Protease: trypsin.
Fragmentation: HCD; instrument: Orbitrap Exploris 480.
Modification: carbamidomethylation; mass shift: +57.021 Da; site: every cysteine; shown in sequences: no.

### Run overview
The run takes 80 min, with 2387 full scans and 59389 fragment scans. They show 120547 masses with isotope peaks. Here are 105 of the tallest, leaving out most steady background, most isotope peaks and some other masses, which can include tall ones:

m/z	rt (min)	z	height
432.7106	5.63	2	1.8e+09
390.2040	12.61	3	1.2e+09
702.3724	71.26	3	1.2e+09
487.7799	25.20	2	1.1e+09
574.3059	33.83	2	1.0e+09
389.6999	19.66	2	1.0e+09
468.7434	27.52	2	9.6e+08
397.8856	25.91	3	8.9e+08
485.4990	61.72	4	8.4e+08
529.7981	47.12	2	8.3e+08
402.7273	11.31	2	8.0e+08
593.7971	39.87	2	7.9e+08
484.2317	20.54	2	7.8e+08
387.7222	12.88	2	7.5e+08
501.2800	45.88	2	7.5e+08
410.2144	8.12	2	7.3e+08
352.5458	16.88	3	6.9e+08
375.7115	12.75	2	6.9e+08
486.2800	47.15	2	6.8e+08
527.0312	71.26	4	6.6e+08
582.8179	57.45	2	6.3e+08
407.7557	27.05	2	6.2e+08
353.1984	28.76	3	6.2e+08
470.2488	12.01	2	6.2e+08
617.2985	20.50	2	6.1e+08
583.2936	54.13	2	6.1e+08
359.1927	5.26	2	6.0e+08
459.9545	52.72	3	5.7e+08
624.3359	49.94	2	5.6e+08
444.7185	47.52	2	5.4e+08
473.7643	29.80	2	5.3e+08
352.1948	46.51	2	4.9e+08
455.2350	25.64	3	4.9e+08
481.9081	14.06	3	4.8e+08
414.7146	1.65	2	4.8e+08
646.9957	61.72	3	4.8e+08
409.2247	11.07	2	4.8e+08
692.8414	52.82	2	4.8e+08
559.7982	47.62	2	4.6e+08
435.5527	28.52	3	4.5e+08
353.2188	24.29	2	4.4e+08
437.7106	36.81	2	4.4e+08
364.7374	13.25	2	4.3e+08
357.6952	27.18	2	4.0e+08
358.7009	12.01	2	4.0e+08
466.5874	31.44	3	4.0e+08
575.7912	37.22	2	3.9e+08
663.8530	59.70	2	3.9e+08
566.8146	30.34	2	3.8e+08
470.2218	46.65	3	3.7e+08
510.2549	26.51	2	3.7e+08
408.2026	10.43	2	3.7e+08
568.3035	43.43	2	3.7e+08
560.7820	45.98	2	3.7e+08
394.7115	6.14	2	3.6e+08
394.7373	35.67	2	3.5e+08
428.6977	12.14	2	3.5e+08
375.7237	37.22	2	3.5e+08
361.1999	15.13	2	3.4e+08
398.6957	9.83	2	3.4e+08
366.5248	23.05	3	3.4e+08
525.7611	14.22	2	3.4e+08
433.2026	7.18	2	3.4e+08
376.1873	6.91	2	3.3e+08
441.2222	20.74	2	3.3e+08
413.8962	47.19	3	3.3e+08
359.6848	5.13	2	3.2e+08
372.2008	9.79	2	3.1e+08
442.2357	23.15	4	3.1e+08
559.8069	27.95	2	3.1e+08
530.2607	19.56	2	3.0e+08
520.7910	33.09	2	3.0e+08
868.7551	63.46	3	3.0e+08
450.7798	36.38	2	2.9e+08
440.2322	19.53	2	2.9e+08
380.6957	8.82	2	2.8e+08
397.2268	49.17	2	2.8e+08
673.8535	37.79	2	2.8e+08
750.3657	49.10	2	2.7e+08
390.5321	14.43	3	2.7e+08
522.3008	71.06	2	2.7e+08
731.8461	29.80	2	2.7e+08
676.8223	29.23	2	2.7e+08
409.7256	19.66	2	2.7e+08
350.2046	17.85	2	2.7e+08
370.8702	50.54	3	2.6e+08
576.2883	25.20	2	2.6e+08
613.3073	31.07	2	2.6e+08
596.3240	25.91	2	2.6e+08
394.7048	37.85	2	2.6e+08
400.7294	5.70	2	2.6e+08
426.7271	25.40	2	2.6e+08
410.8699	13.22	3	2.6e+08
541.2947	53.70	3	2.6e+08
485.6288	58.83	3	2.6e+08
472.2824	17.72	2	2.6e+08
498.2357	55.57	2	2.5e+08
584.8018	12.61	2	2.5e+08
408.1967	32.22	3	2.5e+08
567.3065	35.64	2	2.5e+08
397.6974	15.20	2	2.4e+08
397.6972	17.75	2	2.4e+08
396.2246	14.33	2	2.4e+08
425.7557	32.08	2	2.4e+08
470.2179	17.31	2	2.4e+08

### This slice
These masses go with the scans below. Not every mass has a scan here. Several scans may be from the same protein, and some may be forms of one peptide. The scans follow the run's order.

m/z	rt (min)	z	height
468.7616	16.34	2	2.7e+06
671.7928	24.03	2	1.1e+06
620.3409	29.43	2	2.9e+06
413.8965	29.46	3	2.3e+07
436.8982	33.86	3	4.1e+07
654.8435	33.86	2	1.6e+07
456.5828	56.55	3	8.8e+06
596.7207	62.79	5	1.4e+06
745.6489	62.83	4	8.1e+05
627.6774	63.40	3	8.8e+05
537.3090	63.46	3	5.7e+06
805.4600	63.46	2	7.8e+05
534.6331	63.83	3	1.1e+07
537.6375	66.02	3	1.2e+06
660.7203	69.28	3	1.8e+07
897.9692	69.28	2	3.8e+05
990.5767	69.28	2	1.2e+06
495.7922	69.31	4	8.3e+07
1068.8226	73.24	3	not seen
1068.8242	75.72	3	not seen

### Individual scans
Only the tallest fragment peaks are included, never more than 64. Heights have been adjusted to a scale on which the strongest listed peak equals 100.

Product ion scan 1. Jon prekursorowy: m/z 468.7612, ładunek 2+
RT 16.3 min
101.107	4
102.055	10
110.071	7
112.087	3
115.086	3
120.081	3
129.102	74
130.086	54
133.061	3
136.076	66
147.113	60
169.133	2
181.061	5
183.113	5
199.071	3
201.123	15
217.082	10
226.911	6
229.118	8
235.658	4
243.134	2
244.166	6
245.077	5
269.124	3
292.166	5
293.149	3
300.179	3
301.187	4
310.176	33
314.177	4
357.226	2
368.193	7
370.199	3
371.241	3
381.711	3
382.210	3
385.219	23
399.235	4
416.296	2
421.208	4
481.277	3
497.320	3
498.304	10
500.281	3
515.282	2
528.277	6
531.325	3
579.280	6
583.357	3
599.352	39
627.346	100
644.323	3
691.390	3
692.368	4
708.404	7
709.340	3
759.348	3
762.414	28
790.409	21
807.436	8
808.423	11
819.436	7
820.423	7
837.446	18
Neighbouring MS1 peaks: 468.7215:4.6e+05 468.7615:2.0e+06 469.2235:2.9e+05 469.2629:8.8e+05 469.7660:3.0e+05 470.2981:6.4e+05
Sequence: VERIEYK
Certainty: secure
Ion assignments: 627.346 [b(5)]; 129.102 [y(1)-H2O]; 136.076 [imm Y]; 147.113 [y(1)]; 130.086 [y(1)-NH3]; 599.352 [a(5)]; 310.176 [y(2)]; 762.414 [a(6)]; 385.219 [b(3)]; 790.409 [b(6)]; 837.446 [y(6)]; 201.123 [a(2)]; 102.055 [imm E]; 498.304 [b(4)]; 229.118 [b(2)]; 820.423 [y(6)-NH3]; 708.404 [y(5)]; 368.193 [b(3)-NH3]; 819.436 [y(6)-H2O]; 528.277 [int. ERIE]; 292.166 [y(2)-H2O]; 314.177 [b(5)^2]; 101.107 [imm K]; 399.235 [int. ERI]; 421.208 [y(3)-H2O]; 293.149 [y(2)-NH3]; 112.087 [imm R-NH3]; 481.277 [b(4)-NH3]; 357.226 [a(3)]; 243.134 [int. IE]

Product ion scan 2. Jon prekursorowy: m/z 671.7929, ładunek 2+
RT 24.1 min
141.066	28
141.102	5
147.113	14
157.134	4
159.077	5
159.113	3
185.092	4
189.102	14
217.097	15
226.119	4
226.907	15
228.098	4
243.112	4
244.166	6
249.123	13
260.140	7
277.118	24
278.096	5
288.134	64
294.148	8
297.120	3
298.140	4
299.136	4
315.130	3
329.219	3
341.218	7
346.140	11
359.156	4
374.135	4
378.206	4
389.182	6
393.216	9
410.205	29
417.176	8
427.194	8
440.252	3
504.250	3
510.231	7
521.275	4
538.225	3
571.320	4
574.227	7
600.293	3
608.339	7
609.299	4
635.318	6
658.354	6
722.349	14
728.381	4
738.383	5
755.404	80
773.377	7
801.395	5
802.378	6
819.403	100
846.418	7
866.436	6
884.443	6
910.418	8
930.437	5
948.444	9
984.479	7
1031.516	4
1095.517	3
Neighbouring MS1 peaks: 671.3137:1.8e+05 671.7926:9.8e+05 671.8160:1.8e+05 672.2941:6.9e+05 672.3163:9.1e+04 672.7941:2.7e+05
Sequence: SCFEPNSQM[Oxidation]VK
Certainty: secure
Ion assignments: 819.403 [y(7)]; 755.404 [y(7)-CH4SO]; 410.205 [y(7)^2]; 722.349 [y(6)]; 147.113 [y(1)]; 948.444 [y(8)]; 393.216 [y(3)]; 427.194 [int. PNSQ]; 574.227 [int. PNSQM[Oxidation]]; 658.354 [y(6)-CH4SO]; 802.378 [y(7)-NH3]; 884.443 [y(8)-CH4SO]; 801.395 [y(7)-H2O]; 930.437 [y(8)-H2O]; 521.275 [y(4)]; 378.206 [y(7)-CH4SO^2]; 299.136 [int. PNS]; 1031.516 [y(9)-CH4SO]; 1095.517 [y(9)]; 329.219 [y(3)-CH4SO]; 504.250 [y(4)-NH3]

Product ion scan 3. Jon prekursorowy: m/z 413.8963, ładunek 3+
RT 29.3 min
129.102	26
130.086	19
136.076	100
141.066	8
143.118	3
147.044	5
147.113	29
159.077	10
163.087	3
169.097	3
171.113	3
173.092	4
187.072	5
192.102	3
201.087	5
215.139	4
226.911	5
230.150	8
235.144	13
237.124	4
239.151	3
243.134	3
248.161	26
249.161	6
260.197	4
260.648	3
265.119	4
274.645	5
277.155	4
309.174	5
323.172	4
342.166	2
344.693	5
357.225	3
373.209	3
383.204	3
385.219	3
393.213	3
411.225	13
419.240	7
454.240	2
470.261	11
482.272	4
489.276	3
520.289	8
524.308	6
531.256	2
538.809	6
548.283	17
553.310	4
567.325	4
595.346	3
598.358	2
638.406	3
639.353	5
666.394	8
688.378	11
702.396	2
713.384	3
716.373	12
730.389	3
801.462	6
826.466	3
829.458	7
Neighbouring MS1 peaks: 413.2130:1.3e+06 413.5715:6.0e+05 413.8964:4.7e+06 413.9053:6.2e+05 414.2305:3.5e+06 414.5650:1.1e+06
Sequence: YVREPALYTK
Certainty: secure
Ion assignments: 136.076 [imm Y]; 147.113 [y(1)]; 129.102 [y(1)-H2O]; 248.161 [y(2)]; 130.086 [y(1)-NH3]; 548.283 [b(4)]; 235.144 [a(2)]; 411.225 [y(3)]; 716.373 [b(6)]; 688.378 [a(6)]; 520.289 [a(4)]; 230.150 [y(2)-H2O]; 829.458 [b(7)]; 419.240 [b(3)]; 524.308 [y(4)]; 249.161 [int. LY-CO]; 801.462 [a(7)]; 538.809 [y(9)^2]; 274.645 [b(4)^2]; 237.124 [int. YT-CO]; 323.172 [b(5)^2]; 482.272 [int. VREP]; 265.119 [int. YT]; 277.155 [int. LY]; 489.276 [y(8)^2]; 595.346 [y(5)]; 383.204 [int. REP]; 169.097 [int. PA]; 385.219 [int. VRE]; 393.213 [y(3)-H2O]; 531.256 [b(4)-NH3]; 454.240 [int. REPA]

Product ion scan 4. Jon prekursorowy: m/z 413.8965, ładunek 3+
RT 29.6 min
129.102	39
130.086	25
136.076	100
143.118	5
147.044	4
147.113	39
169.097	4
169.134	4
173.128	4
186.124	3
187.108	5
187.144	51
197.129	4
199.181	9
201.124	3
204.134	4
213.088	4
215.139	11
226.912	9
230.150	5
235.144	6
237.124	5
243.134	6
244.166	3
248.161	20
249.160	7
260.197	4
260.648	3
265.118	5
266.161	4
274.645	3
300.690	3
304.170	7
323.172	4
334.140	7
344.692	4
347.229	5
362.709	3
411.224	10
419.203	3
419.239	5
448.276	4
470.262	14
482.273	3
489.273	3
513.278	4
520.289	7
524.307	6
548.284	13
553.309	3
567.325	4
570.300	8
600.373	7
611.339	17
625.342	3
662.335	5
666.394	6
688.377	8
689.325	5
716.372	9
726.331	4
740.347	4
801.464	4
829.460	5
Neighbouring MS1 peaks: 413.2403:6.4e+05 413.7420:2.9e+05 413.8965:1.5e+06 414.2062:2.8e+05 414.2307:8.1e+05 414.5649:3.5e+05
The same precursor as scan 3 and at about the same time. The peaks in common include scan 3's b(5)^2, b(6), b(7), y(1), y(2), y(3), y(4) and y(8)^2.
Sequence: YVREPALYTK
Certainty: secure
Ion assignments: 136.076 [imm Y]; 129.102 [y(1)-H2O]; 147.113 [y(1)]; 130.086 [y(1)-NH3]; 248.161 [y(2)]; 548.284 [b(4)]; 411.224 [y(3)]; 716.372 [b(6)]; 688.377 [a(6)]; 520.289 [a(4)]; 235.144 [a(2)]; 524.307 [y(4)]; 419.239 [b(3)]; 237.124 [int. YT-CO]; 230.150 [y(2)-H2O]; 829.460 [b(7)]; 265.118 [int. YT]; 169.097 [int. PA]; 323.172 [b(5)^2]; 801.464 [a(7)]; 274.645 [b(4)^2]; 489.273 [y(8)^2]; 482.273 [int. VREP]

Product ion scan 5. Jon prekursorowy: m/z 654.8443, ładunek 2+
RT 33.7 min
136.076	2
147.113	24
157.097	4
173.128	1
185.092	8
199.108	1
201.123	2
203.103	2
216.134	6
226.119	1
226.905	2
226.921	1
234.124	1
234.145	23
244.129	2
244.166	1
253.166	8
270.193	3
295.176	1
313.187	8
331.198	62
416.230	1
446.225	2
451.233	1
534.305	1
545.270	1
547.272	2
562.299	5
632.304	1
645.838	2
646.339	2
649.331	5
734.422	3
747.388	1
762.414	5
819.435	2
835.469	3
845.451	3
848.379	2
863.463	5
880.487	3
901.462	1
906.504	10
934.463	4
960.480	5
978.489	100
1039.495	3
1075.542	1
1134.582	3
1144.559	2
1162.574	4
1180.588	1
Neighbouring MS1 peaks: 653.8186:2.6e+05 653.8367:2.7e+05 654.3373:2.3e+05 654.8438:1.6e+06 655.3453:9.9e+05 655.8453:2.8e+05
Sequence: IRYESLTDPSK
Certainty: secure
Ion assignments: 978.489 [b(8)]; 331.198 [y(3)]; 147.113 [y(1)]; 234.145 [y(2)]; 185.092 [int. PS]; 253.166 [b(2)-NH3]; 313.187 [y(3)-H2O]; 216.134 [y(2)-H2O]; 649.331 [b(5)]; 762.414 [b(6)]; 960.480 [b(8)-H2O]; 562.299 [b(4)]; 863.463 [b(7)]; 157.097 [int. PS-CO]; 1162.574 [b(10)]; 734.422 [a(6)]; 845.451 [b(7)-H2O]; 835.469 [a(7)]; 270.193 [b(2)]; 1134.582 [a(10)]; 1039.495 [y(9)]; 446.225 [y(4)]; 136.076 [imm Y]; 646.339 [precursor-H2O^2 M+1]; 645.838 [precursor-H2O^2]; 201.123 [int. SL]; 1144.559 [b(10)-H2O]; 547.272 [y(5)]; 747.388 [y(7)]; 173.128 [int. SL-CO]; 534.305 [a(4)]; 632.304 [b(5)-NH3]; 545.270 [b(4)-NH3]; 416.230 [b(3)-NH3]; 1075.542 [b(9)]

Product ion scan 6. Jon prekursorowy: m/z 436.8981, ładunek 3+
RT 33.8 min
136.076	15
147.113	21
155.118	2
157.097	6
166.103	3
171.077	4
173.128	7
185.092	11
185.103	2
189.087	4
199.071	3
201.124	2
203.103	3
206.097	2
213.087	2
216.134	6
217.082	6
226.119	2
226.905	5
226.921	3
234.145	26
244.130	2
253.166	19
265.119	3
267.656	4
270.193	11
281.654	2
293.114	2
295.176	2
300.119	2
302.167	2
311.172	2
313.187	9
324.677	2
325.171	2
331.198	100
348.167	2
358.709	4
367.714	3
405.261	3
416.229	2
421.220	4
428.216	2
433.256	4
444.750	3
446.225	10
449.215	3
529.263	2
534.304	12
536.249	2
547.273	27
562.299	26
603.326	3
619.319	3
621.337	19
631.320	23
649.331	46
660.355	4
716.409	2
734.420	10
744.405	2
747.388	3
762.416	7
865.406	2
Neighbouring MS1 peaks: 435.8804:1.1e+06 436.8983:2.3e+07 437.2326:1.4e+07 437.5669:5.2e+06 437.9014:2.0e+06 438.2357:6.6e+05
Same neutral mass as scan 5, in a different charge state and at about the same time. Recurring here: scan 5's b(5), b(6), y(1), y(2), y(3), y(4), y(5) and y(7).
Sequence: IRYESLTDPSK
Certainty: secure
Ion assignments: 331.198 [y(3)]; 649.331 [b(5)]; 547.273 [y(5)]; 234.145 [y(2)]; 562.299 [b(4)]; 631.320 [b(5)-H2O]; 147.113 [y(1)]; 253.166 [b(2)-NH3]; 621.337 [a(5)]; 136.076 [imm Y]; 534.304 [a(4)]; 185.092 [int. PS]; 270.193 [b(2)]; 734.420 [a(6)]; 446.225 [y(4)]; 313.187 [y(3)-H2O]; 762.416 [b(6)]; 173.128 [int. SL-CO]; 157.097 [y(3)-H2O^2]; 216.134 [y(2)-H2O]; 217.082 [int. ES]; 660.355 [y(6)]; 189.087 [int. ES-CO]; 433.256 [b(3)]; 449.215 [int. RYE]; 265.119 [int. YE-CO]; 199.071 [int. ES-H2O]; 166.103 [y(3)^2]; 405.261 [a(3)]; 747.388 [y(7)]; 744.405 [b(6)-H2O]; 201.124 [int. SL]; 293.114 [int. YE]; 536.249 [int. RYES]; 213.087 [int. DP]; 300.119 [int. DPS]; 529.263 [y(5)-H2O]; 325.171 [b(5)^2]; 281.654 [b(4)^2]; 416.229 [b(3)-NH3]; 428.216 [y(4)-H2O]

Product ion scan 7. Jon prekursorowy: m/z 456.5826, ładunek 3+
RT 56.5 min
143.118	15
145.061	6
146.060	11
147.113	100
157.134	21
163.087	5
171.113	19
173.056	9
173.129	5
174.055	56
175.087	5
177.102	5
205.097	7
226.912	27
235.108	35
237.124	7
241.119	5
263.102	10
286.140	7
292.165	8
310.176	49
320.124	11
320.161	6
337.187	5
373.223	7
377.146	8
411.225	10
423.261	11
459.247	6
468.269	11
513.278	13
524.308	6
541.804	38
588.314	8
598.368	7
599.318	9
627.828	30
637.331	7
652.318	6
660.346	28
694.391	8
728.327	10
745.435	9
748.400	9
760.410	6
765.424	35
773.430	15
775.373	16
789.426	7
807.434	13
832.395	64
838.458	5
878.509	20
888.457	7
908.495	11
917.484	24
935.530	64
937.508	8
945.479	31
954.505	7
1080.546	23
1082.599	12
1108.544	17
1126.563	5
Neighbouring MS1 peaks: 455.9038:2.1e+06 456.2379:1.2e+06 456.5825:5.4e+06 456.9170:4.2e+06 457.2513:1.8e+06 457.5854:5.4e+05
Sequence: IGDFGLARDIYK
Certainty: secure
Ion assignments: 147.113 [y(1)]; 935.530 [y(8)]; 310.176 [y(2)]; 541.804 [y(9)^2]; 235.108 [int. DF-CO]; 765.424 [y(6)]; 945.479 [b(9)]; 627.828 [y(11)^2]; 917.484 [a(9)]; 878.509 [y(7)]; 171.113 [b(2)]; 143.118 [a(2)]; 1082.599 [y(9)]; 468.269 [y(8)^2]; 320.124 [int. GDF]; 423.261 [y(3)]; 263.102 [int. DF]; 173.056 [int. GD]; 599.318 [y(10)^2]; 748.400 [y(6)-NH3]; 292.165 [y(2)-H2O]; 694.391 [y(5)]; 377.146 [int. GDFG]; 286.140 [b(3)]; 205.097 [int. FG]; 145.061 [int. GD-CO]; 177.102 [int. FG-CO]

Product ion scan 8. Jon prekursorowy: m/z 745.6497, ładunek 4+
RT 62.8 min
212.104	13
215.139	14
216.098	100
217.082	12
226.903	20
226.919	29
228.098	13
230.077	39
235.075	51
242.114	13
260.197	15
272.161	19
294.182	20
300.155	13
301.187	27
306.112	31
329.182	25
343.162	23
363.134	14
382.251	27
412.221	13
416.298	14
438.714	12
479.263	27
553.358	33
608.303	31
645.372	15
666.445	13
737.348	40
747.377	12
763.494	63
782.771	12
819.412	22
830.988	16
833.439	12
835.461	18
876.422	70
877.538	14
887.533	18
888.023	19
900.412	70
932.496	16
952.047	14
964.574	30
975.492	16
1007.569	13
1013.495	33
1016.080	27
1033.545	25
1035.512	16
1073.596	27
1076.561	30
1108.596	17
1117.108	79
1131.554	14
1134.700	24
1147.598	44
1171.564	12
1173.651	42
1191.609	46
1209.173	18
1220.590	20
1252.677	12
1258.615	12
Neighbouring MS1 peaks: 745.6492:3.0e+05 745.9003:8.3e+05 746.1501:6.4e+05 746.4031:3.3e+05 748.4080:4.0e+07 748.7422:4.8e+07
Sequence: SGAIM[Oxidation]ANLSDTEIQREIGISNPLHRLK
Certainty: secure
Ion assignments: 216.098 [b(3)]; 763.494 [y(6)]; 1013.495 [b(11)-CH4SO]; 553.358 [y(4)]; 964.574 [y(8)]; 382.251 [y(6)^2]; 301.187 [a(4)]; 329.182 [b(4)]; 887.533 [y(15)^2]; 835.461 [y(22)^3]; 830.988 [y(14)^2]; 260.197 [y(2)]; 952.047 [y(16)^2]; 416.298 [y(3)]; 877.538 [y(7)]; 666.445 [y(5)]; 300.155 [int. EIG]; 412.221 [b(5)-CH4SO]; 1252.677 [y(22)^2]

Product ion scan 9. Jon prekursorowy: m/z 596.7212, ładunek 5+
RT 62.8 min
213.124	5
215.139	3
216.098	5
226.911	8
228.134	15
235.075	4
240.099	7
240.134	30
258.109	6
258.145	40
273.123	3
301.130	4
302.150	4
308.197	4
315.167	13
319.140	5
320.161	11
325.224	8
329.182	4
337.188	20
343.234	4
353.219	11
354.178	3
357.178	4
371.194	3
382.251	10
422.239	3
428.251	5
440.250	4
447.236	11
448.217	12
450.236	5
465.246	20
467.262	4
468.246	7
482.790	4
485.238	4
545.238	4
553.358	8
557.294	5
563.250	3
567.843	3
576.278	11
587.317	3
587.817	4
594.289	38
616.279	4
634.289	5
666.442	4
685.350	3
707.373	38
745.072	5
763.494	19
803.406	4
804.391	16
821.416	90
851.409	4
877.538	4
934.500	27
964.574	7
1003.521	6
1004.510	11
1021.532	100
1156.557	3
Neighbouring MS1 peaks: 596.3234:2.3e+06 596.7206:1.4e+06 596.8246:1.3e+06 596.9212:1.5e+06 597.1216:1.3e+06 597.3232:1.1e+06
The same neutral mass as scan 8, at another charge and at about the same time. Recurring here: that scan's b(3), b(4), y(4), y(5), y(6), y(6)^2, y(7) and y(8).
Sequence: SGAIM[Oxidation]ANLSDTEIQREIGISNPLHRLK
Certainty: probable
Ion assignments: 763.494 [y(6)]; 382.251 [y(6)^2]; 553.358 [y(4)]; 964.574 [y(8)]; 216.098 [b(3)]; 666.442 [y(5)]; 329.182 [b(4)]; 482.790 [y(8)^2]; 877.538 [y(7)]; 567.843 [y(10)^2]

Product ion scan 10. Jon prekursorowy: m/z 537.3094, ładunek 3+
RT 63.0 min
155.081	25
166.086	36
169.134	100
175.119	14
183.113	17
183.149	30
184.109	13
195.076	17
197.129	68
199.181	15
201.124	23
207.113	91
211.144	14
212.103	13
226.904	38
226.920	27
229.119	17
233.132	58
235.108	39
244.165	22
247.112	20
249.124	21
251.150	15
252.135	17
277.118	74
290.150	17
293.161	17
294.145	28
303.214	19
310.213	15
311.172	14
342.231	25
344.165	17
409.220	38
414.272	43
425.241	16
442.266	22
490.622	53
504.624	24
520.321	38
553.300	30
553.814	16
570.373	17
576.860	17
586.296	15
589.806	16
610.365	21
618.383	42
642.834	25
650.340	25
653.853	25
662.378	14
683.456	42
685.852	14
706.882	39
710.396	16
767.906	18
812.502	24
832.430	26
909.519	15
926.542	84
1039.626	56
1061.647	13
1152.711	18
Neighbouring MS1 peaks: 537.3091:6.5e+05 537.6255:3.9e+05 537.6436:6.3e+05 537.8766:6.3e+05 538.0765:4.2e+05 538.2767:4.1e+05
Sequence: NPVM[Oxidation]ILNELRPGLK
Certainty: secure
Ion assignments: 926.542 [y(8)]; 1039.626 [y(9)]; 414.272 [y(4)]; 683.456 [y(6)]; 520.321 [y(9)^2]; 294.145 [b(3)-NH3]; 342.231 [y(6)^2]; 812.502 [y(7)]; 1152.711 [y(10)]; 570.373 [y(5)]; 576.860 [y(10)^2]; 344.165 [int. PVM[Oxidation]]; 195.076 [b(2)-NH3]; 293.161 [b(3)-H2O]; 909.519 [y(8)-NH3]; 311.172 [b(3)]; 212.103 [b(2)]; 184.109 [a(2)]

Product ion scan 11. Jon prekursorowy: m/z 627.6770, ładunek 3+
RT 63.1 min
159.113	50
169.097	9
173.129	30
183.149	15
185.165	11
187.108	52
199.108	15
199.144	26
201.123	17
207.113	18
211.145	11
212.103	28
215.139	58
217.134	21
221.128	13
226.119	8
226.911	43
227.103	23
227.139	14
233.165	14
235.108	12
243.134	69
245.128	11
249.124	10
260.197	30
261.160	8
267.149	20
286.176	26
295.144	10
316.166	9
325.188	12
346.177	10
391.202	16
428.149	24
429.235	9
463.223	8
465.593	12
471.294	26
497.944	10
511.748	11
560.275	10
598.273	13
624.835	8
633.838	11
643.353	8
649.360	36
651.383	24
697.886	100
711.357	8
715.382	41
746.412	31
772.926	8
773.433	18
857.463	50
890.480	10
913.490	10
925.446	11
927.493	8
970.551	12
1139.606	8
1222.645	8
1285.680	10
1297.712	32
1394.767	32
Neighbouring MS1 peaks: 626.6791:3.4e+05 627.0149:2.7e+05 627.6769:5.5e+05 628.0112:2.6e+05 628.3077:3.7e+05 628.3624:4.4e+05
Sequence: IEFPPPNEEARLDILK
Certainty: favoured
Ion assignments: 697.886 [y(12)^2]; 243.134 [b(2)]; 215.139 [a(2)]; 649.360 [y(11)^2]; 1297.712 [y(11)]; 1394.767 [y(12)]; 746.412 [y(13)^2]; 260.197 [y(2)]; 497.944 [y(13)^3]

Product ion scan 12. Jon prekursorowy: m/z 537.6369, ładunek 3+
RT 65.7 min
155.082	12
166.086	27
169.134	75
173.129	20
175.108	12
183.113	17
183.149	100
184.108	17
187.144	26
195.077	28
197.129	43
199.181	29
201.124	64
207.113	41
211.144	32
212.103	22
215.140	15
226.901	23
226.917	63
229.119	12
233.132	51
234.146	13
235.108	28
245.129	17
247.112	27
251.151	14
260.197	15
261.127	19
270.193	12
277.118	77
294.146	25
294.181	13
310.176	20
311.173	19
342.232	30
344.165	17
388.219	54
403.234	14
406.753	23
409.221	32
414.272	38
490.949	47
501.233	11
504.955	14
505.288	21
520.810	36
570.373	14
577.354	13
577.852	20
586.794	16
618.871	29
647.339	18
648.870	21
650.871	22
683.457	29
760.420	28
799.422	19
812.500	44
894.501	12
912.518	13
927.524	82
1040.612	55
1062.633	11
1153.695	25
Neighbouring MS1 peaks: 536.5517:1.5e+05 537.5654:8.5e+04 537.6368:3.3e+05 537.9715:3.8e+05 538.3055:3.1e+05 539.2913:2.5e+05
Compared with scan 10, the neutral mass is about 0.98 Da heavier. Recurring here: scan 10's b(2), b(3), y(4), y(5), y(6), y(6)^2 and y(7). Shifted by that mass, divided by the ion's charge: that scan's y(8) to 927.524, y(9) to 1040.612, y(9)^2 to 520.810, y(10) to 1153.695, y(10)^2 to 577.354.
Sequence: NPVM[Oxidation]ILN[Deamidated]ELRPGLK
Certainty: secure
Ion assignments: 927.524 [y(8)]; 1040.612 [y(9)]; 812.500 [y(7)]; 414.272 [y(4)]; 520.810 [y(9)^2]; 342.232 [y(6)^2]; 618.871 [y(11)-CH4SO^2]; 683.457 [y(6)]; 195.077 [b(2)-NH3]; 294.146 [b(3)-NH3]; 1153.695 [y(10)]; 406.753 [y(7)^2]; 650.871 [y(11)^2]; 212.103 [b(2)]; 311.173 [b(3)]; 344.165 [int. PVM[Oxidation]]; 184.108 [a(2)]; 260.197 [y(2)]; 570.373 [y(5)]; 577.354 [y(10)^2]

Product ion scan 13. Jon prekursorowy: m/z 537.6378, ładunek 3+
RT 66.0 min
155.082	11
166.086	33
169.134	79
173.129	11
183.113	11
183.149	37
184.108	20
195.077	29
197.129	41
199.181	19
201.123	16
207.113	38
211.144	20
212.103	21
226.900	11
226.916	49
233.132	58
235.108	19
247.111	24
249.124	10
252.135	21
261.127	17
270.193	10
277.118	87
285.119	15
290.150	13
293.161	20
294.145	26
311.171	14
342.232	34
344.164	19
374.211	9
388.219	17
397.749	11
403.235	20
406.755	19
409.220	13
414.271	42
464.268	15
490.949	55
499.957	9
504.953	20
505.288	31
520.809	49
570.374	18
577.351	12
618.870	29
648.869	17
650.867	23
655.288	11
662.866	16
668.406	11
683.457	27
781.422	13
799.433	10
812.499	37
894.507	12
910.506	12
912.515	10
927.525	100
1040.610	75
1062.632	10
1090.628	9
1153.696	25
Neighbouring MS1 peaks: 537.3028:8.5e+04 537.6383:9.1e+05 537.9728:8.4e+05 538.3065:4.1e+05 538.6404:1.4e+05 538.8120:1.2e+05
Same precursor as scan 12 and at about the same time. Shared peaks include scan 12's y(7), y(7)^2, y(8), y(9), y(9)^2, y(10), y(10)^2 and y(11)^2.
Sequence: NPVM[Oxidation]ILN[Deamidated]ELRPGLK
Certainty: secure
Ion assignments: 927.525 [y(8)]; 1040.610 [y(9)]; 520.809 [y(9)^2]; 414.271 [y(4)]; 812.499 [y(7)]; 342.232 [y(6)^2]; 195.077 [b(2)-NH3]; 618.870 [y(11)-CH4SO^2]; 683.457 [y(6)]; 294.145 [b(3)-NH3]; 1153.696 [y(10)]; 650.867 [y(11)^2]; 212.103 [b(2)]; 184.108 [a(2)]; 293.161 [b(3)-H2O]; 344.164 [int. PVM[Oxidation]]; 406.755 [y(7)^2]; 570.374 [y(5)]; 464.268 [y(8)^2]; 311.171 [b(3)]; 577.351 [y(10)^2]; 910.506 [y(8)-NH3]; 397.749 [y(7)-H2O^2]; 374.211 [int. M[Oxidation]IL]

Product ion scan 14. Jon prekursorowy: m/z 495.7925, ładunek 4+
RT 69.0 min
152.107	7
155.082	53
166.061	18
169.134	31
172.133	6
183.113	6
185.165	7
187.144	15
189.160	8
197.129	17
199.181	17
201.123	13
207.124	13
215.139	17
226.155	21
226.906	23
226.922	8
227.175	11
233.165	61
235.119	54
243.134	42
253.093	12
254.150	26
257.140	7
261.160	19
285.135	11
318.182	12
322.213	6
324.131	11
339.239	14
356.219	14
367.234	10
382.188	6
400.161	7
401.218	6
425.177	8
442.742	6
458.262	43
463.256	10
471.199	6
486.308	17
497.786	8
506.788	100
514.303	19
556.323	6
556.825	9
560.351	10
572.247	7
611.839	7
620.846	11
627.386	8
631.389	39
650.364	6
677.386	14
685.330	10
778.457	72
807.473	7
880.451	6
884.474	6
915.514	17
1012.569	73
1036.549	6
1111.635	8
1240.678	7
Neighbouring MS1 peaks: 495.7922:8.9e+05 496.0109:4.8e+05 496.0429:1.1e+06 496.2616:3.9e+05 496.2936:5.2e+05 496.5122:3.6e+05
Sequence: unassigned

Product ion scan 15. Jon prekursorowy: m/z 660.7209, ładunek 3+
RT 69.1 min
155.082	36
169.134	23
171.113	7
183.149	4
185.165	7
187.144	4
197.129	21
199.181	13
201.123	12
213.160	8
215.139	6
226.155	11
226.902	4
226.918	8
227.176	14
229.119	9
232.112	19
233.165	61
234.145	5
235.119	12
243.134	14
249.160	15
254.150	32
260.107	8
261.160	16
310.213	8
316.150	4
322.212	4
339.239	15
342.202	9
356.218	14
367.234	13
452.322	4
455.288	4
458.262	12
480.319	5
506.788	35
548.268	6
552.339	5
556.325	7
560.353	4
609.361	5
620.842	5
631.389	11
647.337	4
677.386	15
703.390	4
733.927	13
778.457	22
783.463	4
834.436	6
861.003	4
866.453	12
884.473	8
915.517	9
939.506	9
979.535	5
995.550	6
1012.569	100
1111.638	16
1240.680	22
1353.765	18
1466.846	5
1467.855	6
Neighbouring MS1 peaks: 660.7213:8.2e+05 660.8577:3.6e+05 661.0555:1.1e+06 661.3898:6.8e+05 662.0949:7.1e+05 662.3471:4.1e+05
Sequence: unknown

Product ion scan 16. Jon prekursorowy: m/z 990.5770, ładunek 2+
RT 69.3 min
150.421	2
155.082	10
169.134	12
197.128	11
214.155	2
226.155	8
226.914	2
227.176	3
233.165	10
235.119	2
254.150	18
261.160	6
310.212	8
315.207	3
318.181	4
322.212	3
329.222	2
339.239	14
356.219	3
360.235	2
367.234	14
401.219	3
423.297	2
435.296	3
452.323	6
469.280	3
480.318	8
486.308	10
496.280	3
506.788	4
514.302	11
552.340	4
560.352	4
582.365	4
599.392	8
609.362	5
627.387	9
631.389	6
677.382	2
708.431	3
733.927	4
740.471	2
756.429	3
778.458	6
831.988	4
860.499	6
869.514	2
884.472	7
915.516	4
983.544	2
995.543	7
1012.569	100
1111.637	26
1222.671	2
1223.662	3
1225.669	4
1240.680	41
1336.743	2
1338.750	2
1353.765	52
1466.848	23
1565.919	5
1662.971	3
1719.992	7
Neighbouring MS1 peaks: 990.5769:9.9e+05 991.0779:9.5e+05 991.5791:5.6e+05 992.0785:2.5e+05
Sequence: no confident match

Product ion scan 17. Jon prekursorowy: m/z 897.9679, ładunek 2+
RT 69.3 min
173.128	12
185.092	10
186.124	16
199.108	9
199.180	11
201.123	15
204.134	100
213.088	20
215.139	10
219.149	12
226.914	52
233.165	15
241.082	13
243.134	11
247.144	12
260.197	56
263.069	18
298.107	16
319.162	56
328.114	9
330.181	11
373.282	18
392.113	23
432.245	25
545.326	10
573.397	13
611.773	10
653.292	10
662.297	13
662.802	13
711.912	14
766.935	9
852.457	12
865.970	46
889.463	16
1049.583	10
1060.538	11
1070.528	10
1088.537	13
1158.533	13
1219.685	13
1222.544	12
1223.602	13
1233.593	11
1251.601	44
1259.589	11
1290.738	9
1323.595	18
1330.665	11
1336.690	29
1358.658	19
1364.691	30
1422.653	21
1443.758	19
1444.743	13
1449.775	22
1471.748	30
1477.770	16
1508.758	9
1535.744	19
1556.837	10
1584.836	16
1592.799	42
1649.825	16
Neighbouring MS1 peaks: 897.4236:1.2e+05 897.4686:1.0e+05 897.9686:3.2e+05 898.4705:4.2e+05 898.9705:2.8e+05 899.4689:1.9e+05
Sequence: M[Oxidation]DELQ[Deamidated]LFRGDTVLLK
Certainty: favoured
Ion assignments: 260.197 [y(2)]; 865.970 [precursor-CH4SO^2]; 1471.748 [b(13)-CH4SO]; 392.113 [b(3)]; 1422.653 [b(12)]; 1535.744 [b(13)]; 1358.658 [b(12)-CH4SO]; 1323.595 [b(11)]; 263.069 [b(2)]; 373.282 [y(3)]; 889.463 [precursor-NH3^2]; 1584.836 [b(14)-CH4SO]; 662.802 [b(11)^2 M+1]; 573.397 [y(5)]; 662.297 [b(11)^2]; 1222.544 [b(10)]; 1259.589 [b(11)-CH4SO]; 653.292 [b(11)-H2O^2]; 611.773 [b(10)^2]; 766.935 [y(13)^2]; 1290.738 [y(11)]; 328.114 [b(3)-CH4SO]

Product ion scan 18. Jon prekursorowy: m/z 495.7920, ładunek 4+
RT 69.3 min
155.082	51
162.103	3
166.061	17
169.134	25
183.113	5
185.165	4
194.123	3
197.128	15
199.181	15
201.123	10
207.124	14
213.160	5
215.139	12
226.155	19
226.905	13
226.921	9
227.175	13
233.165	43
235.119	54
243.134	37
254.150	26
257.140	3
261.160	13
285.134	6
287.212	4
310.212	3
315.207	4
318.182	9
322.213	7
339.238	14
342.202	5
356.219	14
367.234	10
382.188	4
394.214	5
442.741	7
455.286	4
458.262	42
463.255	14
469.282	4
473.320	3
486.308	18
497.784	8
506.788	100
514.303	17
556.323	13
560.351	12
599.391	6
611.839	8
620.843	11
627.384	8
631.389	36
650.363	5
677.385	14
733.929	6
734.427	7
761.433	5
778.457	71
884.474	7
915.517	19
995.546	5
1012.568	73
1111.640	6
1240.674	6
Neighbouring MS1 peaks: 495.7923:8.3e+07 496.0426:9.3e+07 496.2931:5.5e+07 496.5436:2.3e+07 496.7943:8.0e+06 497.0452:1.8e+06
Sequence: unassigned

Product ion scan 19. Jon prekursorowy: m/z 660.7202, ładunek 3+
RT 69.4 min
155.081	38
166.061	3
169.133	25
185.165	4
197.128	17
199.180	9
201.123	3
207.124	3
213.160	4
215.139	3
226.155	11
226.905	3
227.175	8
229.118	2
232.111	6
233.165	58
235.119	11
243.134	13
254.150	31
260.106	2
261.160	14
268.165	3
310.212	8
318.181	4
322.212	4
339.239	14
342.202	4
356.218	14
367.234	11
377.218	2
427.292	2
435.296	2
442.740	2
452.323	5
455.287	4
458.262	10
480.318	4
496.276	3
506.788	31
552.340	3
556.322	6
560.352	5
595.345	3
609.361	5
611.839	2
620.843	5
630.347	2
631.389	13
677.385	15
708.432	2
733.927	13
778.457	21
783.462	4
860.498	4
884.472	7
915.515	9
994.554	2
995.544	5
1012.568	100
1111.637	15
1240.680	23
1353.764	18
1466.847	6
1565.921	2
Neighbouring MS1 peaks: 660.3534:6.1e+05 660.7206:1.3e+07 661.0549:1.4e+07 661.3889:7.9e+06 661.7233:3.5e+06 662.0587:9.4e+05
Sequence: unassigned

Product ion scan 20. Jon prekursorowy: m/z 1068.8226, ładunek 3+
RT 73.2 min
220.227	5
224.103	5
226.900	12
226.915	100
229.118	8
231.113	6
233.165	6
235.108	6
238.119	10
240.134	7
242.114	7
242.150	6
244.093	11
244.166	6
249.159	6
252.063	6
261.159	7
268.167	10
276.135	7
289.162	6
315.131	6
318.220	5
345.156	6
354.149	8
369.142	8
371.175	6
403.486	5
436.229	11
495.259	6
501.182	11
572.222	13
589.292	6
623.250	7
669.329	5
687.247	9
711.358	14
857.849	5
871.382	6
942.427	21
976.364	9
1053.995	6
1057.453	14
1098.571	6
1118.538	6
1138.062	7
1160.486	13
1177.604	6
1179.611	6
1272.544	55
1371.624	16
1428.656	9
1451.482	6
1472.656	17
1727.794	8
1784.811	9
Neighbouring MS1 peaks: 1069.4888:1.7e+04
Sequence: CPIMADQCIALFGPSATVSQDACFQFNR
Certainty: secure
Ion assignments: 1272.544 [y(10)]; 942.427 [y(7)]; 1472.656 [y(12)]; 1371.624 [y(11)]; 711.358 [y(5)]; 1057.453 [y(8)]; 1160.486 [b(10)]; 436.229 [y(3)]; 1784.811 [y(16)]; 976.364 [b(8)]; 1727.794 [y(15)]; 242.114 [int. GPS]; 315.131 [int. ADQ]; 289.162 [y(2)]; 371.175 [b(3)]; 345.156 [int. CIA]; 871.382 [y(6)]; 224.103 [int. GPS-H2O]

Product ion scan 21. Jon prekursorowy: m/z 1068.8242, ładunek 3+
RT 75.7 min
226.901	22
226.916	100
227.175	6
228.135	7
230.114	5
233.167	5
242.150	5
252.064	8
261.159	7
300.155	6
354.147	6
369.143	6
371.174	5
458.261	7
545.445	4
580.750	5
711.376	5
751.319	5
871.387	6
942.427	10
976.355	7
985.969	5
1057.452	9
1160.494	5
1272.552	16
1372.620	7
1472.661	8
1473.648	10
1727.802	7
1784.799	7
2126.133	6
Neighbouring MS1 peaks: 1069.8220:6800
Same precursor as scan 20, but 2 min later. Recurring here: scan 20's b(10), y(6), y(7), y(8), y(10), y(12), y(15) and y(16).
Sequence: CPIMADQCIALFGPSATVSQDACFQFNR
Certainty: probable
Ion assignments: 1272.552 [y(10)]; 942.427 [y(7)]; 1057.452 [y(8)]; 1472.661 [y(12)]; 1727.802 [y(15)]; 976.355 [b(8)]; 1784.799 [y(16)]; 871.387 [y(6)]; 1160.494 [b(10)]; 371.174 [b(3)]

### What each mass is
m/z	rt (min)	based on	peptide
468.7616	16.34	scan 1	VERIEYK
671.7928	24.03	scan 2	SCFEPNSQM[Oxidation]VK
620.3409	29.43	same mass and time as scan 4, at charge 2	YVREPALYTK
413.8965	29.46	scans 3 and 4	YVREPALYTK
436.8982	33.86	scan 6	IRYESLTDPSK
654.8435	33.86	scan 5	IRYESLTDPSK
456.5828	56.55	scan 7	IGDFGLARDIYK
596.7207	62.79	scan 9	SGAIM[Oxidation]ANLSDTEIQREIGISNPLHRLK
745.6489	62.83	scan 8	SGAIM[Oxidation]ANLSDTEIQREIGISNPLHRLK
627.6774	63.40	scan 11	IEFPPPNEEARLDILK (uncertain)
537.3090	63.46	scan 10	NPVM[Oxidation]ILNELRPGLK
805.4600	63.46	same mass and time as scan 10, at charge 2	NPVM[Oxidation]ILNELRPGLK
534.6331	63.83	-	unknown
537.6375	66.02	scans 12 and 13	NPVM[Oxidation]ILN[Deamidated]ELRPGLK
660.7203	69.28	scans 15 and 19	unknown
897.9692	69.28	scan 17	M[Oxidation]DELQ[Deamidated]LFRGDTVLLK (uncertain)
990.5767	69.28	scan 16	unknown
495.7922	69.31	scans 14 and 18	unknown
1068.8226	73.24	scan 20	CPIMADQCIALFGPSATVSQDACFQFNR
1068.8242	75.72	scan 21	CPIMADQCIALFGPSATVSQDACFQFNR